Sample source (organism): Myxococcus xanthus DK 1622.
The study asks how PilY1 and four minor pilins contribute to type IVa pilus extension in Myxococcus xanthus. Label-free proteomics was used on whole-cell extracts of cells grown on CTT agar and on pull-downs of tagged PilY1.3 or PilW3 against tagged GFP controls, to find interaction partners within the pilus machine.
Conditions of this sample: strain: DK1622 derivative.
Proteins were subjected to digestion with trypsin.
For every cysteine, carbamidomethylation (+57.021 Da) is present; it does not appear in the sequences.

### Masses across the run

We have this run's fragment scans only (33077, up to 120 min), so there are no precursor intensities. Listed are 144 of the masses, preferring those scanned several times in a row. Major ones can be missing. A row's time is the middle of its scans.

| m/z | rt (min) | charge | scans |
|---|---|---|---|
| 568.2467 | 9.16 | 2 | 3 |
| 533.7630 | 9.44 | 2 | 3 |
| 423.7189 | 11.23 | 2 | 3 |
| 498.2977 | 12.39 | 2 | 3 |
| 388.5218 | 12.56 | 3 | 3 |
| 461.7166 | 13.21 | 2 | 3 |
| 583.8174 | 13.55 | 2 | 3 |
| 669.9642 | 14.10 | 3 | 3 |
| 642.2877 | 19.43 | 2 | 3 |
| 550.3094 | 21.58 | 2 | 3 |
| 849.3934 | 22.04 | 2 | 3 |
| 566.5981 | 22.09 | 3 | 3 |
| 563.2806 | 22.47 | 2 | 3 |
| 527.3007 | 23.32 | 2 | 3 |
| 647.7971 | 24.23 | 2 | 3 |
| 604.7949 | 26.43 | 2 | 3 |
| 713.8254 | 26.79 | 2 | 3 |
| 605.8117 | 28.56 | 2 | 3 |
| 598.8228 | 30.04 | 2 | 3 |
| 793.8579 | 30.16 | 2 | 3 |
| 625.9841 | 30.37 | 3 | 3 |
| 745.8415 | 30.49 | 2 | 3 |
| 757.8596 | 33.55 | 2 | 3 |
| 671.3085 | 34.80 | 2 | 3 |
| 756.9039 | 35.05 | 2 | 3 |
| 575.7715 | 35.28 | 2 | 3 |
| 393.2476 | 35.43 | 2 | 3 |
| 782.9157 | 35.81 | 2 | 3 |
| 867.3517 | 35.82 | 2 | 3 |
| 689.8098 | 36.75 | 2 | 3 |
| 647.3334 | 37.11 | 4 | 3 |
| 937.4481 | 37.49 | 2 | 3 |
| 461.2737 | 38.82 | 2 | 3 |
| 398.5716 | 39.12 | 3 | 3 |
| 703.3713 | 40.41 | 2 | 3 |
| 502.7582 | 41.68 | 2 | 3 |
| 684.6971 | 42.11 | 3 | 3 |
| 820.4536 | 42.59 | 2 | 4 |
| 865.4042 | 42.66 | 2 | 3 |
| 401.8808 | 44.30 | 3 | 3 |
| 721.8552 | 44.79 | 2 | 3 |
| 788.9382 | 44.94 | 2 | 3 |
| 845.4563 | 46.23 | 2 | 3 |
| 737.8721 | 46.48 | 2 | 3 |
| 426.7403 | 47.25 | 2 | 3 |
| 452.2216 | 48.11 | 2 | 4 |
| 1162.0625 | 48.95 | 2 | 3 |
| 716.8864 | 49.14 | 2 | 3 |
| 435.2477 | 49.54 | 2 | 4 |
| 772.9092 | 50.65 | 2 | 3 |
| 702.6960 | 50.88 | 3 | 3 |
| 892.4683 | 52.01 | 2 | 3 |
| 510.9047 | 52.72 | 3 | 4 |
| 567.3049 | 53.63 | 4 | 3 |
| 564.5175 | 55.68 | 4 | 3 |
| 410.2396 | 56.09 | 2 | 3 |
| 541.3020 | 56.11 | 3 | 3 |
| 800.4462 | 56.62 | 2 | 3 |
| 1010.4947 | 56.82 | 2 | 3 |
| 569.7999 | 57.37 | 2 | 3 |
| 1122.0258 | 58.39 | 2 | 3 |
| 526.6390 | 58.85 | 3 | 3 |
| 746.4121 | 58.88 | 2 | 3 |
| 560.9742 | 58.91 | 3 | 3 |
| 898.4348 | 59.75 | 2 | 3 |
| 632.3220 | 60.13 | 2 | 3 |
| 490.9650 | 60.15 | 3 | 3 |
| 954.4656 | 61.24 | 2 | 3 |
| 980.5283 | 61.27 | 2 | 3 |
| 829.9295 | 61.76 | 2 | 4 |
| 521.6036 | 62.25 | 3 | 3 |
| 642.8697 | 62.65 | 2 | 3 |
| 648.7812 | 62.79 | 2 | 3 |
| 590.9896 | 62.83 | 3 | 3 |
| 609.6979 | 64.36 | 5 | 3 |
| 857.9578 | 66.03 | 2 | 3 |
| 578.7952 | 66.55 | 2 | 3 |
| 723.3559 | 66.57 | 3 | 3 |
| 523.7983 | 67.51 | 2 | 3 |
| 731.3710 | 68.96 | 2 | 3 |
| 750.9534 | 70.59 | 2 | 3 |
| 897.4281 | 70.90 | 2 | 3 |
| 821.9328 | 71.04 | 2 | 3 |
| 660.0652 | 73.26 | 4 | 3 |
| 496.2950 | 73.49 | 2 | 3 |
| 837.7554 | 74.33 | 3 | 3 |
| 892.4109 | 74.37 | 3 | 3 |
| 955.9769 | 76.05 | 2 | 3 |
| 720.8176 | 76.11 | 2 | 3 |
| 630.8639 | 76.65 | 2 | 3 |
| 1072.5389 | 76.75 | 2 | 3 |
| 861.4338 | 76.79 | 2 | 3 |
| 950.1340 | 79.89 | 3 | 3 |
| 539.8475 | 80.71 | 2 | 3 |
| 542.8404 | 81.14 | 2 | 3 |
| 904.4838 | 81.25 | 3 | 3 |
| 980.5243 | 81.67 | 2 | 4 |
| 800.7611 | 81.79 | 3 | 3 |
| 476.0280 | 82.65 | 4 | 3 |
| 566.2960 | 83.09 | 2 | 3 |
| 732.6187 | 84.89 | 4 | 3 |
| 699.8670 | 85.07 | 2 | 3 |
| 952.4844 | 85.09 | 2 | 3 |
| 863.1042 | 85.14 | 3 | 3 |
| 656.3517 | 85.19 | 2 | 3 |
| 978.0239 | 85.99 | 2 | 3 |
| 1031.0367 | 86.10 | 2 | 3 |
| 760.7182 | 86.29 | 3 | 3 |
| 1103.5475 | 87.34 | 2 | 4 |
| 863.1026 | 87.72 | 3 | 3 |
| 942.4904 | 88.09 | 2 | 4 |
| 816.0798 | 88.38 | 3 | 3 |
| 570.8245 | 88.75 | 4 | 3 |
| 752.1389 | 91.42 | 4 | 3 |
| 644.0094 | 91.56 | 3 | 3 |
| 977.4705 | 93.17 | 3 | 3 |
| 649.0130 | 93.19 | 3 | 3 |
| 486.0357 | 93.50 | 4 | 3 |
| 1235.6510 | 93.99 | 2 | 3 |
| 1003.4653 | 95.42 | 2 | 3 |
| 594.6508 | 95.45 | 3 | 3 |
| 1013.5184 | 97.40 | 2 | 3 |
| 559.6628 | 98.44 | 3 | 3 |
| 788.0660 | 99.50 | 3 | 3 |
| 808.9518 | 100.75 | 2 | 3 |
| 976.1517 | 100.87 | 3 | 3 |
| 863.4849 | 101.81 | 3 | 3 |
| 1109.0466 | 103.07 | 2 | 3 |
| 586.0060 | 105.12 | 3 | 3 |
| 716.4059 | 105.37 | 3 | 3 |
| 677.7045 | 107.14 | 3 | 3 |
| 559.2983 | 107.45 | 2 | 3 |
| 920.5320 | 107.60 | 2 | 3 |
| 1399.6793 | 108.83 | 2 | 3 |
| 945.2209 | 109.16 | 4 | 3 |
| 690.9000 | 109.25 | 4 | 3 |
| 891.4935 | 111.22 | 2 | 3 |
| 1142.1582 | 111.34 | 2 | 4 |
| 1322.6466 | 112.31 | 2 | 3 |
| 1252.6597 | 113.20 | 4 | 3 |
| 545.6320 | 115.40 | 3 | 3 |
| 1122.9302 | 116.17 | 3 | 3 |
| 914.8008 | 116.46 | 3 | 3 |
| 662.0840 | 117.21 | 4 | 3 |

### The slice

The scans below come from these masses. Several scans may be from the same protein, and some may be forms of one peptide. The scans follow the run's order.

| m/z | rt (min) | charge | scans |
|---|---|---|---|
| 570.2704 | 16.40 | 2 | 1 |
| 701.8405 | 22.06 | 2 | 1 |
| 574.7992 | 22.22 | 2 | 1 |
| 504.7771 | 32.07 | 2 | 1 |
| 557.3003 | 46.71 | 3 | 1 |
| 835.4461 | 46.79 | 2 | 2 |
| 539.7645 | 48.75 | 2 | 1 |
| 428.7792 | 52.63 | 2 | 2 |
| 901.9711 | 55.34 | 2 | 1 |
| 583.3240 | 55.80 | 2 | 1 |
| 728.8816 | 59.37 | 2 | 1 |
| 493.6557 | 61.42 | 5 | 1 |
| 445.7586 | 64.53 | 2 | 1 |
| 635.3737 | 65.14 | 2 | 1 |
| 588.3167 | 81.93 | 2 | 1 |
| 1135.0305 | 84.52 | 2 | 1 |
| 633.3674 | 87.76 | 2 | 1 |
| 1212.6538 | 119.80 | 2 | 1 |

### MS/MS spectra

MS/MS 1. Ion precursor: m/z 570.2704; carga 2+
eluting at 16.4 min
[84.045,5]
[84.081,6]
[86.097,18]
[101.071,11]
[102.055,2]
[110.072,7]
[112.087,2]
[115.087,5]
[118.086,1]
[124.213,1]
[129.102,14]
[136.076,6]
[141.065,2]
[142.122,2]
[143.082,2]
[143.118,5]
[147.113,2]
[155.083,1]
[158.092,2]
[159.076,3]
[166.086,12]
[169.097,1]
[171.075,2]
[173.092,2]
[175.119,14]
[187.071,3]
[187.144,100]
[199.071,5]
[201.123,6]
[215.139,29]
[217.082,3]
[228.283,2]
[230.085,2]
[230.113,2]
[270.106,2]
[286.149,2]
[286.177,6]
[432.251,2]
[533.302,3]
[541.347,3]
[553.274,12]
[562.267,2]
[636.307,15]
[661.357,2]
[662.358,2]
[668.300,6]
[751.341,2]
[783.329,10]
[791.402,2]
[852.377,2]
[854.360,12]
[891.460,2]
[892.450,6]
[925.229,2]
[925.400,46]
Fragment assignments: 187.144 is a(2); 925.400 is y(8); 215.139 is b(2); 86.097 is immonium L/I; 175.119 is y(1); 553.274 is y(4); 854.360 is y(7); 101.071 is immonium Q; 783.329 is y(6); 136.076 is immonium Y; 668.300 is y(5); 286.177 is b(3); 84.045 is immonium Q-17; 115.087 is AA-28 internal; 187.071 is AD internal; 159.076 is AD-28 internal; 143.082 is AA internal; 112.087 is immonium R-17; 158.092 is y(1)-17; 286.149 is y(2)-17
Peptide call: TIAADDSYQR (prob. 99%)

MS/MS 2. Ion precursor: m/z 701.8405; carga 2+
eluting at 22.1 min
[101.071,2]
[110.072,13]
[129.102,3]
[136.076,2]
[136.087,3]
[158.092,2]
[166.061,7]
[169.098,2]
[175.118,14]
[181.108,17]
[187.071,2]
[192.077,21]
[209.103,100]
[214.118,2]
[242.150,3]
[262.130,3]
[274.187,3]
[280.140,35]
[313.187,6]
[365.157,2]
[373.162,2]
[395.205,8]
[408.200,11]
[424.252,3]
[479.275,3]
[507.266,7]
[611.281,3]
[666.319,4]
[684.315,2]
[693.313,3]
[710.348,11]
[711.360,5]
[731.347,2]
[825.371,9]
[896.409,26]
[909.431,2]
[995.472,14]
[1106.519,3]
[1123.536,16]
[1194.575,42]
Fragment assignments: 209.103 is b(2); 1194.575 is y(11); 280.140 is b(3); 896.409 is y(8); 181.108 is a(2); 1123.536 is y(10); 995.472 is y(9); 175.118 is y(1); 110.072 is immonium H; 710.348 is y(6); 408.200 is b(4); 825.371 is y(7); 395.205 is y(3); 507.266 is b(5); 666.319 is y(12)^2+; 611.281 is y(5); 262.130 is b(3)-18; 479.275 is a(5); 1106.519 is y(10)-17; 158.092 is y(1)-17; 101.071 is immonium Q; 187.071 is AD internal; 136.076 is immonium Y
Peptide call: AHAQVADVSEYGR (prob. 99%)

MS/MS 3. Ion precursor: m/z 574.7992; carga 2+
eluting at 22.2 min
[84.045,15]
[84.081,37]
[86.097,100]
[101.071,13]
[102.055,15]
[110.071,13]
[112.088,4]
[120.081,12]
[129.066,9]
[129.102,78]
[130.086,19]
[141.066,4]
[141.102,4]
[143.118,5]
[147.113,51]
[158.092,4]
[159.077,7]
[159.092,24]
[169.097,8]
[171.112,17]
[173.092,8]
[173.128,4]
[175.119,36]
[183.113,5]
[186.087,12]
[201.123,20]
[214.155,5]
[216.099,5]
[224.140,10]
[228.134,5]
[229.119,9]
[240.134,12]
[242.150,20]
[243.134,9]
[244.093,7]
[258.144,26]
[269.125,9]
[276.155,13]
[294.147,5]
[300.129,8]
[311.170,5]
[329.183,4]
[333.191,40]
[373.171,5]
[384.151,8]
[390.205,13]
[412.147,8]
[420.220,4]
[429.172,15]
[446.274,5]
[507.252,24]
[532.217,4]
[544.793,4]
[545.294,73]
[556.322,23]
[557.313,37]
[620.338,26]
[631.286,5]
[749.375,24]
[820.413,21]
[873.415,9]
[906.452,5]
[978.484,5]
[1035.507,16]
Fragment assignments: 86.097 is immonium L/I; 333.191 is y(3); 175.119 is y(1); 620.338 is y(6); 749.375 is y(7); 507.252 is y(5); 820.413 is y(8); 171.112 is b(2); 1035.507 is y(11); 102.055 is immonium E; 84.045 is immonium E-18; 143.118 is a(2); 216.099 is GGT internal; 228.134 is b(3); 311.170 is b(4)-18; 978.484 is y(10); 329.183 is b(4); 420.220 is y(4); 112.088 is immonium R-17; 158.092 is y(1)-17
Peptide call: LGGTAELSSSAR (prob. 99%)

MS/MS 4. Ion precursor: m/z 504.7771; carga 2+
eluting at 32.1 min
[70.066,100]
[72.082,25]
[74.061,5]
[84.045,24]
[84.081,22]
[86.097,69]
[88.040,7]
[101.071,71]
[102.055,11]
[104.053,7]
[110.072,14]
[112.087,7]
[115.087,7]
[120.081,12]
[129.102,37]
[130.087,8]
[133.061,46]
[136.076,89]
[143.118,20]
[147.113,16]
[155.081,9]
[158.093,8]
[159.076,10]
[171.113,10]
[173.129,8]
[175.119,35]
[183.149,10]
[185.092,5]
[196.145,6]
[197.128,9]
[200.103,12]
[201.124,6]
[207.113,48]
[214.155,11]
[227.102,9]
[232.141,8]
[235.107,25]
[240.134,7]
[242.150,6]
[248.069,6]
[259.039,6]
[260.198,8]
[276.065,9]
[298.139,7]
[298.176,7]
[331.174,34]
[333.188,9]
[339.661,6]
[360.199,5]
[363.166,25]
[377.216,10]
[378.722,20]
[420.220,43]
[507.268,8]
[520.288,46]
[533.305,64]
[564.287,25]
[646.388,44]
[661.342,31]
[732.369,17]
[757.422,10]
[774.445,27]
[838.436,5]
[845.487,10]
Fragment assignments: 136.076 is immonium Y; 101.071 is immonium Q; 86.097 is immonium L/I; 533.305 is y(5); 207.113 is a(2); 646.388 is y(6); 420.220 is y(4); 175.119 is y(1); 774.445 is y(7); 235.107 is b(2); 363.166 is b(3); 84.045 is immonium Q-17; 378.722 is y(7)-18^2+; 200.103 is AQ internal; 214.155 is QI-28 internal; 845.487 is y(8); 159.076 is TG internal; 757.422 is y(7)-17; 333.188 is y(3); 158.093 is y(1)-17; 173.129 is LS-28 internal; 232.141 is y(2); 112.087 is immonium R-17; 201.124 is LS internal; 242.150 is QI internal; 74.061 is immonium T
Peptide call: YAQILSTGR (prob. 99%)
Apparently also in the isolation window: EKPLSPEAPGFQGR (3+, m/z 504.93): 360.199 is y(3); 507.268 is y(4); 564.287 is y(5); 661.342 is y(6)

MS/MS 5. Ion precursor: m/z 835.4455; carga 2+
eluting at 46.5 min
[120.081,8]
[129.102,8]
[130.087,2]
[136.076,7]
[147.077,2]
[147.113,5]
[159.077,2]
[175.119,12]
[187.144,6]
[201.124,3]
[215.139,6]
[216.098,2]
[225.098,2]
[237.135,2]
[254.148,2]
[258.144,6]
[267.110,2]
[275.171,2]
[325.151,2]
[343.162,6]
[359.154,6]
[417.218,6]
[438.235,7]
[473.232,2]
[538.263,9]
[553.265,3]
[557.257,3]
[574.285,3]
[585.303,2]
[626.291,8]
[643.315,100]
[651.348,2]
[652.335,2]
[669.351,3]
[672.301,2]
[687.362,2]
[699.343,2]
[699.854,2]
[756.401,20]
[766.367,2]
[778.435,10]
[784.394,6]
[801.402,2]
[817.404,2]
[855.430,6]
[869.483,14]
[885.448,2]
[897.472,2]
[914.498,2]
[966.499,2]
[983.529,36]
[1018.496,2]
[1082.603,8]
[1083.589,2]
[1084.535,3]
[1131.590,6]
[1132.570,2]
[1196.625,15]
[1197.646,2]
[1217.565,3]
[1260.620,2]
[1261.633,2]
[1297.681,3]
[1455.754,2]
Fragment assignments: 643.315 is y(5); 983.529 is y(8); 756.401 is y(6); 1196.625 is y(10); 869.483 is y(7); 175.119 is y(1); 1082.603 is y(9); 626.291 is y(5)-17; 215.139 is b(2); 417.218 is y(3); 187.144 is a(2); 784.394 is b(8)-17; 1297.681 is y(11); 669.351 is b(7)-18; 216.098 is TN internal; 159.077 is TG internal; 1455.754 is y(13); 897.472 is b(9)-17; 914.498 is b(9); 801.402 is b(8); 687.362 is b(7); 966.499 is y(8)-17; 254.148 is b(3)-18
Peptide call: ITGTTNVNLIPENQR (prob. 99%)

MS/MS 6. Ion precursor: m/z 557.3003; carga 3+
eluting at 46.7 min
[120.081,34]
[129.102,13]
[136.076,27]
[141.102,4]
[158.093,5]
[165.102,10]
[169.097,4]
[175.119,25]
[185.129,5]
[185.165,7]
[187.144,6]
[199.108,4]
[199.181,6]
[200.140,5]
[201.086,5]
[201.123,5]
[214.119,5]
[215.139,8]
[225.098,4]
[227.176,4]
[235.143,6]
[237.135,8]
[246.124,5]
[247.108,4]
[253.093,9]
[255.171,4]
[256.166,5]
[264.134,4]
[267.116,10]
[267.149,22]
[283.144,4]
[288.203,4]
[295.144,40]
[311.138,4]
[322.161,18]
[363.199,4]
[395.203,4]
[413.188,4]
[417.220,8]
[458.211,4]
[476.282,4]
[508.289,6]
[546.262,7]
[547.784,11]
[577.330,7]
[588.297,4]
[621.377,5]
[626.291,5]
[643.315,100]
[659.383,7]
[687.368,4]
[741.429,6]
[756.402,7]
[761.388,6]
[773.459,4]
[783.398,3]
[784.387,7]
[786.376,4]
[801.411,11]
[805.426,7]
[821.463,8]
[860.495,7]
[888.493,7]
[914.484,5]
Same neutral mass as scan 5, at another charge and at about the same time. Shared peaks include that scan's b(2), b(7), b(8), b(9), y(1), y(3), y(5) and y(6).
Fragment assignments: 643.315 is y(5); 175.119 is y(1); 322.161 is y(5)^2+; 801.411 is b(8); 417.220 is y(3); 215.139 is b(2); 546.262 is y(4); 756.402 is y(6); 784.387 is b(8)-17; 187.144 is a(2); 914.484 is b(9); 626.291 is y(5)-17; 158.093 is y(1)-17; 687.368 is b(7); 588.297 is b(6); 783.398 is b(8)-18
Peptide call: ITGTTNVNLIPENQR (prob. 99%)

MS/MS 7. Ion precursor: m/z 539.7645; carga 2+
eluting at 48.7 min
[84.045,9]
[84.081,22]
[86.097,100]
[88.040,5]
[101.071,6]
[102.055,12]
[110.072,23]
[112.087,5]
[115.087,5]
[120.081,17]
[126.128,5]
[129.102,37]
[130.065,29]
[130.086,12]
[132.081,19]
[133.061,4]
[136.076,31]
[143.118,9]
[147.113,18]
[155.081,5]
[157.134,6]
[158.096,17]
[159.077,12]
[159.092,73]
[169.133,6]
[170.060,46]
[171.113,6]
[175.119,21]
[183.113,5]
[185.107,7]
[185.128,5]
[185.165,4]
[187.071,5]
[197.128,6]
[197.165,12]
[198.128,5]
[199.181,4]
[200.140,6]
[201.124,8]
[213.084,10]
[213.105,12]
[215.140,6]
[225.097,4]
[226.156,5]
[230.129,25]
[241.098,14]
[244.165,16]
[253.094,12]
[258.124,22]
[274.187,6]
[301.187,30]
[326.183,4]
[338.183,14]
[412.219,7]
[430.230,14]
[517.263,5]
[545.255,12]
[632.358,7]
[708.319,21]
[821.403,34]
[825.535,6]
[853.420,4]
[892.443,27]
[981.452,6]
Fragment assignments: 86.097 is immonium L/I; 159.092 is immonium W; 129.102 is y(1)-18; 821.403 is y(7); 136.076 is immonium Y; 301.187 is y(3); 892.443 is y(8); 230.129 is a(2); 258.124 is b(2); 84.081 is immonium K-17; 708.319 is y(6); 147.113 is y(1); 244.165 is y(2); 430.230 is y(4); 102.055 is immonium E; 545.255 is y(5); 159.077 is EG-28 internal; 130.086 is y(1)-17; 84.045 is immonium E-18; 412.219 is y(4)-18; 157.134 is AL-28 internal; 88.040 is immonium D; 187.071 is EG internal; 185.128 is AL internal; 155.081 is GP internal; 226.156 is y(2)-18
Peptide call: WALYDEGPK (prob. 99%)

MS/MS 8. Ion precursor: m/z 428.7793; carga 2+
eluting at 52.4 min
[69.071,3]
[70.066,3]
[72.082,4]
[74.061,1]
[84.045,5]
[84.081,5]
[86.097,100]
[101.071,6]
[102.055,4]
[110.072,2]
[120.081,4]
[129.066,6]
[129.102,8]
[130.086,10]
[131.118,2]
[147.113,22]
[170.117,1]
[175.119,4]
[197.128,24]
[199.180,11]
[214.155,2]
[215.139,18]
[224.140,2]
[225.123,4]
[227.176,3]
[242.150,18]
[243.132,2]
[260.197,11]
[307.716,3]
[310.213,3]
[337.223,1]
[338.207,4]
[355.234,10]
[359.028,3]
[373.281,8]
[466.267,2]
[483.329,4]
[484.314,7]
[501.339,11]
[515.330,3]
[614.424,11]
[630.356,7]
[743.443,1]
Fragment assignments: 86.097 is immonium L/I; 147.113 is y(1); 215.139 is a(2); 242.150 is IQ internal; 614.424 is y(5); 199.180 is II-28 internal; 260.197 is y(2); 501.339 is y(4); 130.086 is y(1)-17; 355.234 is IIQ internal; 373.281 is y(3); 129.102 is y(1)-18; 484.314 is y(4)-17; 101.071 is immonium Q; 84.045 is immonium E-18; 84.081 is immonium K-17; 338.207 is b(3)-18; 225.123 is b(2)-18; 483.329 is y(4)-18; 102.055 is a(1); 307.716 is y(5)^2+; 227.176 is II internal; 214.155 is IQ-28 internal; 466.267 is b(4)-18; 243.132 is b(2)
Peptide call: EIIQIIK (prob. 99%)

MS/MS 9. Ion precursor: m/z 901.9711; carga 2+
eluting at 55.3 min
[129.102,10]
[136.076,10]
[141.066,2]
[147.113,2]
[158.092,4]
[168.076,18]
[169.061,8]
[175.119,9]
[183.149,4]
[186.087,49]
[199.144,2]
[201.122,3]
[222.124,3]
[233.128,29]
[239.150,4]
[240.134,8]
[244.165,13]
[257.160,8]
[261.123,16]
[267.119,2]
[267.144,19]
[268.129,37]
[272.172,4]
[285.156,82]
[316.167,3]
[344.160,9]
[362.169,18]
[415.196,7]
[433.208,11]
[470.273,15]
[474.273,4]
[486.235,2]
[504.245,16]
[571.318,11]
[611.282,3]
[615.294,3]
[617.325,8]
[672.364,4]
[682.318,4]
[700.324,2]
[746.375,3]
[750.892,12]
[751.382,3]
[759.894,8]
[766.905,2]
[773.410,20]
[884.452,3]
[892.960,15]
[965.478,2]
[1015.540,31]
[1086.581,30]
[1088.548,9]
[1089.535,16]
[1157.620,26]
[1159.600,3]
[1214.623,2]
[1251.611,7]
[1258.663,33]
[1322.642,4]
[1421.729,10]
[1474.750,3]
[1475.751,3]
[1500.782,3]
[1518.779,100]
Fragment assignments: 1518.779 is y(14); 285.156 is b(3); 186.087 is b(2); 268.129 is b(3)-17; 1258.663 is y(12); 1015.540 is y(9); 1086.581 is y(10); 233.128 is PY-28 internal; 1157.620 is y(11); 773.410 is y(7); 267.144 is b(3)-18; 168.076 is b(2)-18; 362.169 is PYT internal; 504.245 is PYTAA internal; 261.123 is PY internal; 470.273 is y(4); 892.960 is precursor-18^2+; 750.892 is y(14)-18^2+; 433.208 is PYTA internal; 571.318 is y(5); 1421.729 is y(13); 136.076 is immonium Y; 175.119 is y(1); 344.160 is PYT-18 internal; 759.894 is y(14)^2+; 257.160 is a(3); 169.061 is b(2)-17; 617.325 is PYTAAL internal; 272.172 is y(2); 158.092 is a(2); 672.364 is y(6); 751.382 is y(14)-17^2+; 884.452 is b(9)-17; 700.324 is b(7)-17
Peptide call: QGVPYTAALETTTPTPR (prob. 99%)

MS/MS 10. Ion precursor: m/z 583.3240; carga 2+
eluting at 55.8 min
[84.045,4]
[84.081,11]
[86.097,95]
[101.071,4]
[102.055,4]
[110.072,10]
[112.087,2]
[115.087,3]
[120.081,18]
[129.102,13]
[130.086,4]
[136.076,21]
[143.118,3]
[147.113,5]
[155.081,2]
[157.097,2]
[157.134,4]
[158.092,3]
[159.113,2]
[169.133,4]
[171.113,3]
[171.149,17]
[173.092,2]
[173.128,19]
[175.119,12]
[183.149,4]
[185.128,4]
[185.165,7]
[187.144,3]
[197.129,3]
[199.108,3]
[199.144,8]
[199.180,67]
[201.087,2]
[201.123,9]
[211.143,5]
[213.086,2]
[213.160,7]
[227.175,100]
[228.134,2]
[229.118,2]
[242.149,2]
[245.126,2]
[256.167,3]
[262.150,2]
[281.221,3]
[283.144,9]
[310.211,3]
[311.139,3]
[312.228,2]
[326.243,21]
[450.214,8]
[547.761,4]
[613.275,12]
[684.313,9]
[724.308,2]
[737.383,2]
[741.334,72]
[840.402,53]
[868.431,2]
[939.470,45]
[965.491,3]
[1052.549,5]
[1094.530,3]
Fragment assignments: 227.175 is b(2); 86.097 is immonium L/I; 741.334 is y(7); 199.180 is a(2); 840.402 is y(8); 939.470 is y(9); 136.076 is immonium Y; 326.243 is b(3); 171.149 is VV-28 internal; 129.102 is VG-28 internal; 175.119 is y(1); 613.275 is y(5); 684.313 is y(6); 450.214 is y(4); 199.144 is VV internal; 213.160 is LV internal; 185.165 is LV-28 internal; 1052.549 is y(10); 256.167 is VVG internal; 158.092 is y(1)-17; 245.126 is y(2)-17; 228.134 is VGA internal; 112.087 is immonium R-17; 157.097 is VG internal; 724.308 is y(7)-17; 262.150 is y(2); 312.228 is LVV internal
Peptide call: ILVVGAYGMSR (prob. 99%)

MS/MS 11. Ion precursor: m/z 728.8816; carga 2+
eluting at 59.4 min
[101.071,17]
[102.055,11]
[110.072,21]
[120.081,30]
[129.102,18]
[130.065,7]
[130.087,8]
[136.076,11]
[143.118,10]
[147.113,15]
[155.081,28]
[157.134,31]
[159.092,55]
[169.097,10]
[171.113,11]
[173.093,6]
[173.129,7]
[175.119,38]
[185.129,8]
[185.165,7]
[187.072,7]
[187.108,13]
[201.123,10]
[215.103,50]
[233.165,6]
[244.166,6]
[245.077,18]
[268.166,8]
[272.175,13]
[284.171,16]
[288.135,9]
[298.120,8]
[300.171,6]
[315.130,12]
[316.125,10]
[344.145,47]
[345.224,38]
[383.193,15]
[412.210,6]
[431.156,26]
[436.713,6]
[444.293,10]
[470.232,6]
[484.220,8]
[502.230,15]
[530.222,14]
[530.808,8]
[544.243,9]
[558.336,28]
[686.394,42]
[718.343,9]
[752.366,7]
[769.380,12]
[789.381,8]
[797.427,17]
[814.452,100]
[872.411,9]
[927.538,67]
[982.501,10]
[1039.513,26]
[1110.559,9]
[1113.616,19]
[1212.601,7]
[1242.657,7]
Fragment assignments: 814.452 is y(7); 927.538 is y(8); 159.092 is immonium W; 215.103 is b(2); 344.145 is b(3); 686.394 is y(6); 175.119 is y(1); 345.224 is y(3); 558.336 is y(5); 431.156 is DEW internal; 1113.616 is y(9); 245.077 is DE internal; 101.071 is immonium Q; 797.427 is y(7)-17; 502.230 is a(4); 530.222 is b(4); 187.108 is a(2); 272.175 is WL-28 internal; 102.055 is immonium E; 171.113 is GI internal; 143.118 is GI-28 internal; 444.293 is y(4); 544.243 is DEWL internal; 1242.657 is y(10); 300.171 is WL internal
Peptide call: VDEWLQQNVGIR (prob. 99%)

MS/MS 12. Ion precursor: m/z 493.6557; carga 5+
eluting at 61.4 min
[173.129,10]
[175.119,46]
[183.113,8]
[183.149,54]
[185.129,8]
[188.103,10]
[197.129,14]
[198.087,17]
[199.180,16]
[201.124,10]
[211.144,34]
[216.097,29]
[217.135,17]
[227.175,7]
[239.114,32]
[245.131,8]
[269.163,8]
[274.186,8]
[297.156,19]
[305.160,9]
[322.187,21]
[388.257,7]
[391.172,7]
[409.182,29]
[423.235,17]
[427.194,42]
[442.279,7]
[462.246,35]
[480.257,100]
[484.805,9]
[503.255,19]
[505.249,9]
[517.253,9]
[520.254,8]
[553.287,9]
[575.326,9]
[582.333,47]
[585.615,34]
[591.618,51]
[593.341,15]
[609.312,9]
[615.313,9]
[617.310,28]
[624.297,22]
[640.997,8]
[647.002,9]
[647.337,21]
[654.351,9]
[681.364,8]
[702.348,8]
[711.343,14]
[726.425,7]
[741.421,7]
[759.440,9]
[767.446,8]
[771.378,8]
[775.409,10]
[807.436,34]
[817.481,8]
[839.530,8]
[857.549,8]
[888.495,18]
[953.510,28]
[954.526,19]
Fragment assignments: 480.257 is y(4); 591.618 is b(16)^3+; 175.119 is y(1); 427.194 is b(4); 462.246 is y(4)-18; 807.436 is y(7); 239.114 is b(2); 409.182 is b(4)-18; 322.187 is y(2); 647.337 is y(17)^3+ iso1; 888.495 is y(8)-18; 423.235 is y(3); 593.341 is y(5); 711.343 is b(13)^2+; 305.160 is y(2)-17; 575.326 is y(5)-18; 647.002 is y(17)^3+; 520.254 is b(14)^3+; 702.348 is b(13)-18^2+
Peptide call: HTTSVGGWIRPNDHVDVIGTFR (prob. 99%)

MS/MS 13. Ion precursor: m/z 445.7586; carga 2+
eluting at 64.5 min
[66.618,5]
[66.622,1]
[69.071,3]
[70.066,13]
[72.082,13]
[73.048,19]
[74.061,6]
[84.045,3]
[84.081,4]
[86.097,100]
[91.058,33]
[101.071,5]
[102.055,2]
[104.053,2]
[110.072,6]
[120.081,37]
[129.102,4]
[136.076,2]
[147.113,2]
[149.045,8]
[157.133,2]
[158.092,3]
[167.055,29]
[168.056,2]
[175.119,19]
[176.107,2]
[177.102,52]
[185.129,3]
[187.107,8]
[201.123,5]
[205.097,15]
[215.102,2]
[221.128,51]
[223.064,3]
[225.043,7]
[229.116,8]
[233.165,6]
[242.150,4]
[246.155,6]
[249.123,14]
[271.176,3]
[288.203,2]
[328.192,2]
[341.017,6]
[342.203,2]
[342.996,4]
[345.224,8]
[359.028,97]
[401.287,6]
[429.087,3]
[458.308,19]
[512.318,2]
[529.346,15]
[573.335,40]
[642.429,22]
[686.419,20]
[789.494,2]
Fragment assignments: 86.097 is immonium L/I; 177.102 is a(2); 573.335 is y(5); 120.081 is immonium F; 686.419 is y(6); 175.119 is y(1); 458.308 is y(4); 205.097 is b(2); 72.082 is immonium V; 345.224 is y(3); 229.116 is ID internal; 246.155 is y(2); 201.123 is ID-28 internal; 158.092 is y(1)-17; 342.203 is IDL internal
Peptide call: GFIDLVAR (prob. 99%)

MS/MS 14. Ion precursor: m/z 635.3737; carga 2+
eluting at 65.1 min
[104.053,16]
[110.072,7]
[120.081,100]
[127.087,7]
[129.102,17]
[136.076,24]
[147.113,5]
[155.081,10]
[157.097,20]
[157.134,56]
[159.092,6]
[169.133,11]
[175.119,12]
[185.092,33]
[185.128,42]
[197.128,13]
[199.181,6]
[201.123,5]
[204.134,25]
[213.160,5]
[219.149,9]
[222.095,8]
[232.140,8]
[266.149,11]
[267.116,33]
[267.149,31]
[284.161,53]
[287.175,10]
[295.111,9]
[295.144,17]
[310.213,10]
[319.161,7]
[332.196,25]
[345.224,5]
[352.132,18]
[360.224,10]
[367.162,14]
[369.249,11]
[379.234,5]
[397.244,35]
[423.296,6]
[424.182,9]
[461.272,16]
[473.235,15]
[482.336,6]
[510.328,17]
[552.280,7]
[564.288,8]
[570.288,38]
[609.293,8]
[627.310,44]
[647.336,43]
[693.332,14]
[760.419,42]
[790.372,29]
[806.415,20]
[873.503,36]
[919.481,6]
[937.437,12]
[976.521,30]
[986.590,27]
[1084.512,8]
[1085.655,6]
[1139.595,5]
Fragment assignments: 284.161 is b(3); 647.336 is y(7); 760.419 is y(8); 873.503 is y(9); 397.244 is b(4); 185.092 is b(2); 986.590 is y(10); 204.134 is y(2); 157.097 is a(2); 510.328 is b(5); 129.102 is y(1)-18; 461.272 is y(5); 369.249 is a(4); 266.149 is b(3)-18; 310.213 is PVL internal; 360.224 is y(4); 1085.655 is y(11); 423.296 is PVLL internal; 482.336 is a(5); 147.113 is y(1); 379.234 is b(4)-18
Peptide call: SPVLLLGETGVGK (prob. 99%)
Apparently also in the isolation window: MYGLLENQFR (2+, m/z 635.82): 175.119 is y(1); 295.111 is b(2); 352.132 is b(3); 564.288 is y(4); 693.332 is y(5); 806.415 is y(6); 976.521 is y(8)

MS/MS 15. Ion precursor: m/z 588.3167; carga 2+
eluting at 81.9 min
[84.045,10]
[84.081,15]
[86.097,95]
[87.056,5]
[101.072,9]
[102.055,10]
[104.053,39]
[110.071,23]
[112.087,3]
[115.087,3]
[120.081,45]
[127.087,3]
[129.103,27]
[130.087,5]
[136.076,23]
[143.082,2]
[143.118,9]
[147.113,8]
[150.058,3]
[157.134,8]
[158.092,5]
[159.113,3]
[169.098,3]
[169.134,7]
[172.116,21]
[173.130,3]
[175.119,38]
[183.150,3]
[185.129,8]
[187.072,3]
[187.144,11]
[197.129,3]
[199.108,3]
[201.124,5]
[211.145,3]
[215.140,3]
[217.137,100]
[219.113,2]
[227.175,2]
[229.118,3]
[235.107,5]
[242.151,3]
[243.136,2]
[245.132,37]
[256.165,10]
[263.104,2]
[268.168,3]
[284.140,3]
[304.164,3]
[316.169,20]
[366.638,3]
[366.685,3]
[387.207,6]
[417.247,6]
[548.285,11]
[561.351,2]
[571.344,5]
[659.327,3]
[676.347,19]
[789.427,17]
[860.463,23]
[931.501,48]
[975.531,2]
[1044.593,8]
Fragment assignments: 217.137 is a(2); 86.097 is immonium L/I; 931.501 is y(8); 104.053 is immonium M; 175.119 is y(1); 245.132 is b(2); 860.463 is y(7); 316.169 is b(3); 676.347 is y(5); 789.427 is y(6); 548.285 is y(4); 102.055 is immonium E; 84.045 is immonium E-18; 256.165 is LAA internal; 101.072 is immonium Q; 1044.593 is y(9); 185.129 is LA internal; 157.134 is LA-28 internal; 387.207 is b(4); 417.247 is y(3); 158.092 is y(1)-17; 659.327 is y(5)-17; 112.087 is immonium R-17; 242.151 is LQ internal; 115.087 is AA-28 internal; 304.164 is y(2); 215.140 is LE-28 internal; 143.082 is AA internal; 243.136 is LE internal
Peptide call: MLAALQMLER (prob. 99%)

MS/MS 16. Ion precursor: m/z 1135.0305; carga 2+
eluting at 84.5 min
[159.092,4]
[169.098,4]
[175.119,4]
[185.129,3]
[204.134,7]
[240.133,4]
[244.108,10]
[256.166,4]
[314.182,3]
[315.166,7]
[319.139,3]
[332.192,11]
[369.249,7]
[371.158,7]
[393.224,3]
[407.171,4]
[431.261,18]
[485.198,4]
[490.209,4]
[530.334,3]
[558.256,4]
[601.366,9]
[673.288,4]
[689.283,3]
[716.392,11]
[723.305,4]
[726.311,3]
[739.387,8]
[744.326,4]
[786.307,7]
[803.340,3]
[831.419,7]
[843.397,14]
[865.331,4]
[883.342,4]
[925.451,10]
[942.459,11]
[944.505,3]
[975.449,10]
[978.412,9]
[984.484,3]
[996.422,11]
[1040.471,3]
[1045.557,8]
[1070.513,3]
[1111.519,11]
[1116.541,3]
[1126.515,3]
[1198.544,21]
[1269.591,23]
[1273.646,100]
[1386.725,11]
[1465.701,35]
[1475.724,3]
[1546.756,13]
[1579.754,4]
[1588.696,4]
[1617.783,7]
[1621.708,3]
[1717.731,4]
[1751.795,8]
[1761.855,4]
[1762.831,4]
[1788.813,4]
Fragment assignments: 1273.646 is y(12); 431.261 is y(4); 1546.756 is y(14); 716.392 is y(7); 332.192 is y(3); 1386.725 is y(13); 996.422 is b(9); 244.108 is b(2); 978.412 is b(9)-18; 601.366 is y(6); 1045.557 is y(10); 204.134 is y(2); 315.166 is y(3)-17; 1617.783 is y(15); 831.419 is y(8); 490.209 is b(4)-18; 883.342 is b(8); 1761.855 is y(17); 159.092 is immonium W; 558.256 is PMTLD internal; 673.288 is PMTLDD internal; 407.171 is b(3); 865.331 is b(8)-18; 723.305 is b(7); 944.505 is y(9); 1126.515 is precursor-17^2+; 530.334 is y(5); 314.182 is y(3)-18
Peptide call: WGYTGSACIPMTLDDAVVQGK (prob. 99%)

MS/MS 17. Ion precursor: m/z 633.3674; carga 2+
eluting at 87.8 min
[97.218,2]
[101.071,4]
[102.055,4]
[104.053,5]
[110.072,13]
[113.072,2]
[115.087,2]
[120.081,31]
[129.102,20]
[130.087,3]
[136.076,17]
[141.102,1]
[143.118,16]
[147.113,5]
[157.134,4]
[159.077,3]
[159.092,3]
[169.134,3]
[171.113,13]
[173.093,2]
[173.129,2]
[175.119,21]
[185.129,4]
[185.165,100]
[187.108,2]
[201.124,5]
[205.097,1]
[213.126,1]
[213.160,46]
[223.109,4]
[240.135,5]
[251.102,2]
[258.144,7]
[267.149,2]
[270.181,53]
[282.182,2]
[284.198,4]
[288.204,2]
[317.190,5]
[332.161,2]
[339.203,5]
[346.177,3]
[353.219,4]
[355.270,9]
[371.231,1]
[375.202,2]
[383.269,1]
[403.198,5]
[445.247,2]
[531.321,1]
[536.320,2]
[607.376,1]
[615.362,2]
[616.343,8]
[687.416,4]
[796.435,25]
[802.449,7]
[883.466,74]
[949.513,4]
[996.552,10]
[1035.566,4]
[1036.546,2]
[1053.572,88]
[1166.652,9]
Fragment assignments: 185.165 is a(2); 1053.572 is y(9); 883.466 is y(7); 270.181 is b(3); 213.160 is b(2); 120.081 is immonium F; 796.435 is y(6); 175.119 is y(1); 136.076 is immonium Y; 143.118 is LG-28 internal; 171.113 is LG internal; 996.552 is y(8); 355.270 is a(4); 1166.652 is y(10); 616.343 is y(5)-17; 258.144 is GLS internal; 201.124 is LS internal; 240.135 is GLS-18 internal; 317.190 is y(5)^2+; 1035.566 is y(9)-18; 284.198 is LGL internal; 223.109 is SY-28 internal; 346.177 is PTF internal; 173.129 is LS-28 internal; 536.320 is y(4); 1036.546 is y(9)-17; 288.204 is y(2); 251.102 is SY internal; 383.269 is b(4); 371.231 is LGLS internal
Peptide call: VLGLSYPTFLR (prob. 99%)

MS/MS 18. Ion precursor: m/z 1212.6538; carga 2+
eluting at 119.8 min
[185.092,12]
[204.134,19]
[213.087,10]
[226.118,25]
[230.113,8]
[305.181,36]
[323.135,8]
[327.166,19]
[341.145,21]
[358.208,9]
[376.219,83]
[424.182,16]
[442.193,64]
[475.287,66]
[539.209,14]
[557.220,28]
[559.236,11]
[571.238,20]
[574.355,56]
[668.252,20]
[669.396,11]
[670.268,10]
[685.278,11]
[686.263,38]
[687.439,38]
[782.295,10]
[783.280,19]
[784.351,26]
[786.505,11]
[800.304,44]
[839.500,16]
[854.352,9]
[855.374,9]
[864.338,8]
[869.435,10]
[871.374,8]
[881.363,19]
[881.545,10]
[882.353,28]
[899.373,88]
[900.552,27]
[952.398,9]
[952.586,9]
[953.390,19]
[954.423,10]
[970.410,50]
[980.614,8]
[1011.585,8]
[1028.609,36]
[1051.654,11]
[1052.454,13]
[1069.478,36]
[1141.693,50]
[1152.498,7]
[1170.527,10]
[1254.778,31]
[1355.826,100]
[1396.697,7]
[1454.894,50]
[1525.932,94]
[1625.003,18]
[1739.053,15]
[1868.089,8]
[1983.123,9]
Fragment assignments: 1355.826 is y(13); 1525.932 is y(15); 899.373 is b(8); 376.219 is y(4); 475.287 is y(5); 442.193 is b(4); 574.355 is y(6); 1141.693 is y(11); 970.410 is b(9); 1454.894 is y(14); 800.304 is b(7); 686.263 is b(6); 687.439 is y(7); 1028.609 is y(10); 305.181 is y(3); 1069.478 is b(10); 1254.778 is y(12); 557.220 is b(5); 882.353 is b(8)-17; 900.552 is y(9); 226.118 is PQ internal; 341.145 is b(3); 668.252 is b(6)-18; 571.238 is PQTDE internal; 783.280 is b(7)-17; 953.390 is b(9)-17; 881.363 is b(8)-18; 204.134 is y(2); 327.166 is PQT internal; 1625.003 is y(16); 424.182 is b(4)-18; 1739.053 is y(17); 539.209 is b(5)-18; 1052.454 is b(10)-17; 185.092 is a(2); 685.278 is PQTDEN internal; 786.505 is y(8); 1170.527 is b(11); 213.087 is b(2); 782.295 is b(7)-18; 358.208 is y(4)-18; 952.398 is b(9)-18; 1983.123 is y(19); 1011.585 is y(10)-17; 323.135 is b(3)-18; 230.113 is QT internal; 1868.089 is y(18); 871.374 is a(8); 1396.697 is b(13)
Peptide call: DPQTDENVAVTLLQNVIVVATGK (prob. 99%)

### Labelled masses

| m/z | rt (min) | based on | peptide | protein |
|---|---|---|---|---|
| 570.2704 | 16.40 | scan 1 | TIAADDSYQR | 3-oxoacyl-(Acyl-carrier-protein) synthase (Q1DFS6) |
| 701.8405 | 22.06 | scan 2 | AHAQVADVSEYGR | Peptidase M14 carboxypeptidase A domain-containing protein (Q1D040) |
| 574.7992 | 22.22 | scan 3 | LGGTAELSSSAR | Sigma-54 dependent DNA-binding response regulator (Q1D326) |
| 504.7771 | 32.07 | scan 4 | YAQILSTGR | 3-oxoacyl-(Acyl-carrier-protein) synthase (Q1DFS6) |
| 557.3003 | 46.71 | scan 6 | ITGTTNVNLIPENQR | Flp pilus assembly protein CpaB (Q1D3F5) |
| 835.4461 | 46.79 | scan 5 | ITGTTNVNLIPENQR | Flp pilus assembly protein CpaB (Q1D3F5) |
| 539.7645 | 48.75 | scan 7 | WALYDEGPK | Peptidase M14 carboxypeptidase A domain-containing protein (Q1D040) |
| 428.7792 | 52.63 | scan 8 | EIIQIIK | Flp pilus assembly protein CpaB (Q1D3F5) |
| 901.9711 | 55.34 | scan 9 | QGVPYTAALETTTPTPR | Peptidase M14 carboxypeptidase A domain-containing protein (Q1D040) |
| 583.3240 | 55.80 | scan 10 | ILVVGAYGMSR | 3-oxoacyl-(Acyl-carrier-protein) synthase (Q1DFS6) |
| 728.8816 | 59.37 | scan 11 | VDEWLQQNVGIR | 3-oxoacyl-(Acyl-carrier-protein) synthase (Q1DFS6) |
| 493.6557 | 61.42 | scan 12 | HTTSVGGWIRPNDHVDVIGTFR | Flp pilus assembly protein CpaB (Q1D3F5) |
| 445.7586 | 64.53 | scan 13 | GFIDLVAR | Peptidase M14 carboxypeptidase A domain-containing protein (Q1D040) |
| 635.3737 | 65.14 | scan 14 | SPVLLLGETGVGK | Sigma-54 dependent DNA-binding response regulator (Q1D326) |
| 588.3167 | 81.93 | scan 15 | MLAALQMLER | Sigma-54 dependent DNA-binding response regulator (Q1D326) |
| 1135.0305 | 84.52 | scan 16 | WGYTGSACIPMTLDDAVVQGK | 3-oxoacyl-(Acyl-carrier-protein) synthase (Q1DFS6) |
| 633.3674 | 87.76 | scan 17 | VLGLSYPTFLR | Sigma-54 dependent DNA-binding response regulator (Q1D326) |
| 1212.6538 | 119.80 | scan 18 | DPQTDENVAVTLLQNVIVVATGK | Flp pilus assembly protein CpaB (Q1D3F5) |

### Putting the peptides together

- Scans 1, 4, 10, 11 and 16: 5 peptides of 3-oxoacyl-(Acyl-carrier-protein) synthase (MXAN_0215, Q1DFS6). These scans cover residues 3-11, 31-42, 127-147 and 284-304 of its 331 residues.
- Scans 2, 7, 9 and 13: 4 peptides of Peptidase M14 carboxypeptidase A domain-containing protein (MXAN_5846, Q1D040). These scans cover residues 12-24, 131-139, 227-243 and 256-263 of its 265 residues.
- Scans 3, 14, 15 and 17: 4 peptides of Sigma-54 dependent DNA-binding response regulator (MXAN_4785, Q1D326). These scans cover residues 148-157, 164-176, 265-276 and 432-442 of its 447 residues.
- Scans 5, 6, 8, 12 and 18: 4 peptides of Flp pilus assembly protein CpaB (MXAN_4652, Q1D3F5). These scans cover residues 129-188 and 253-259 of its 271 residues.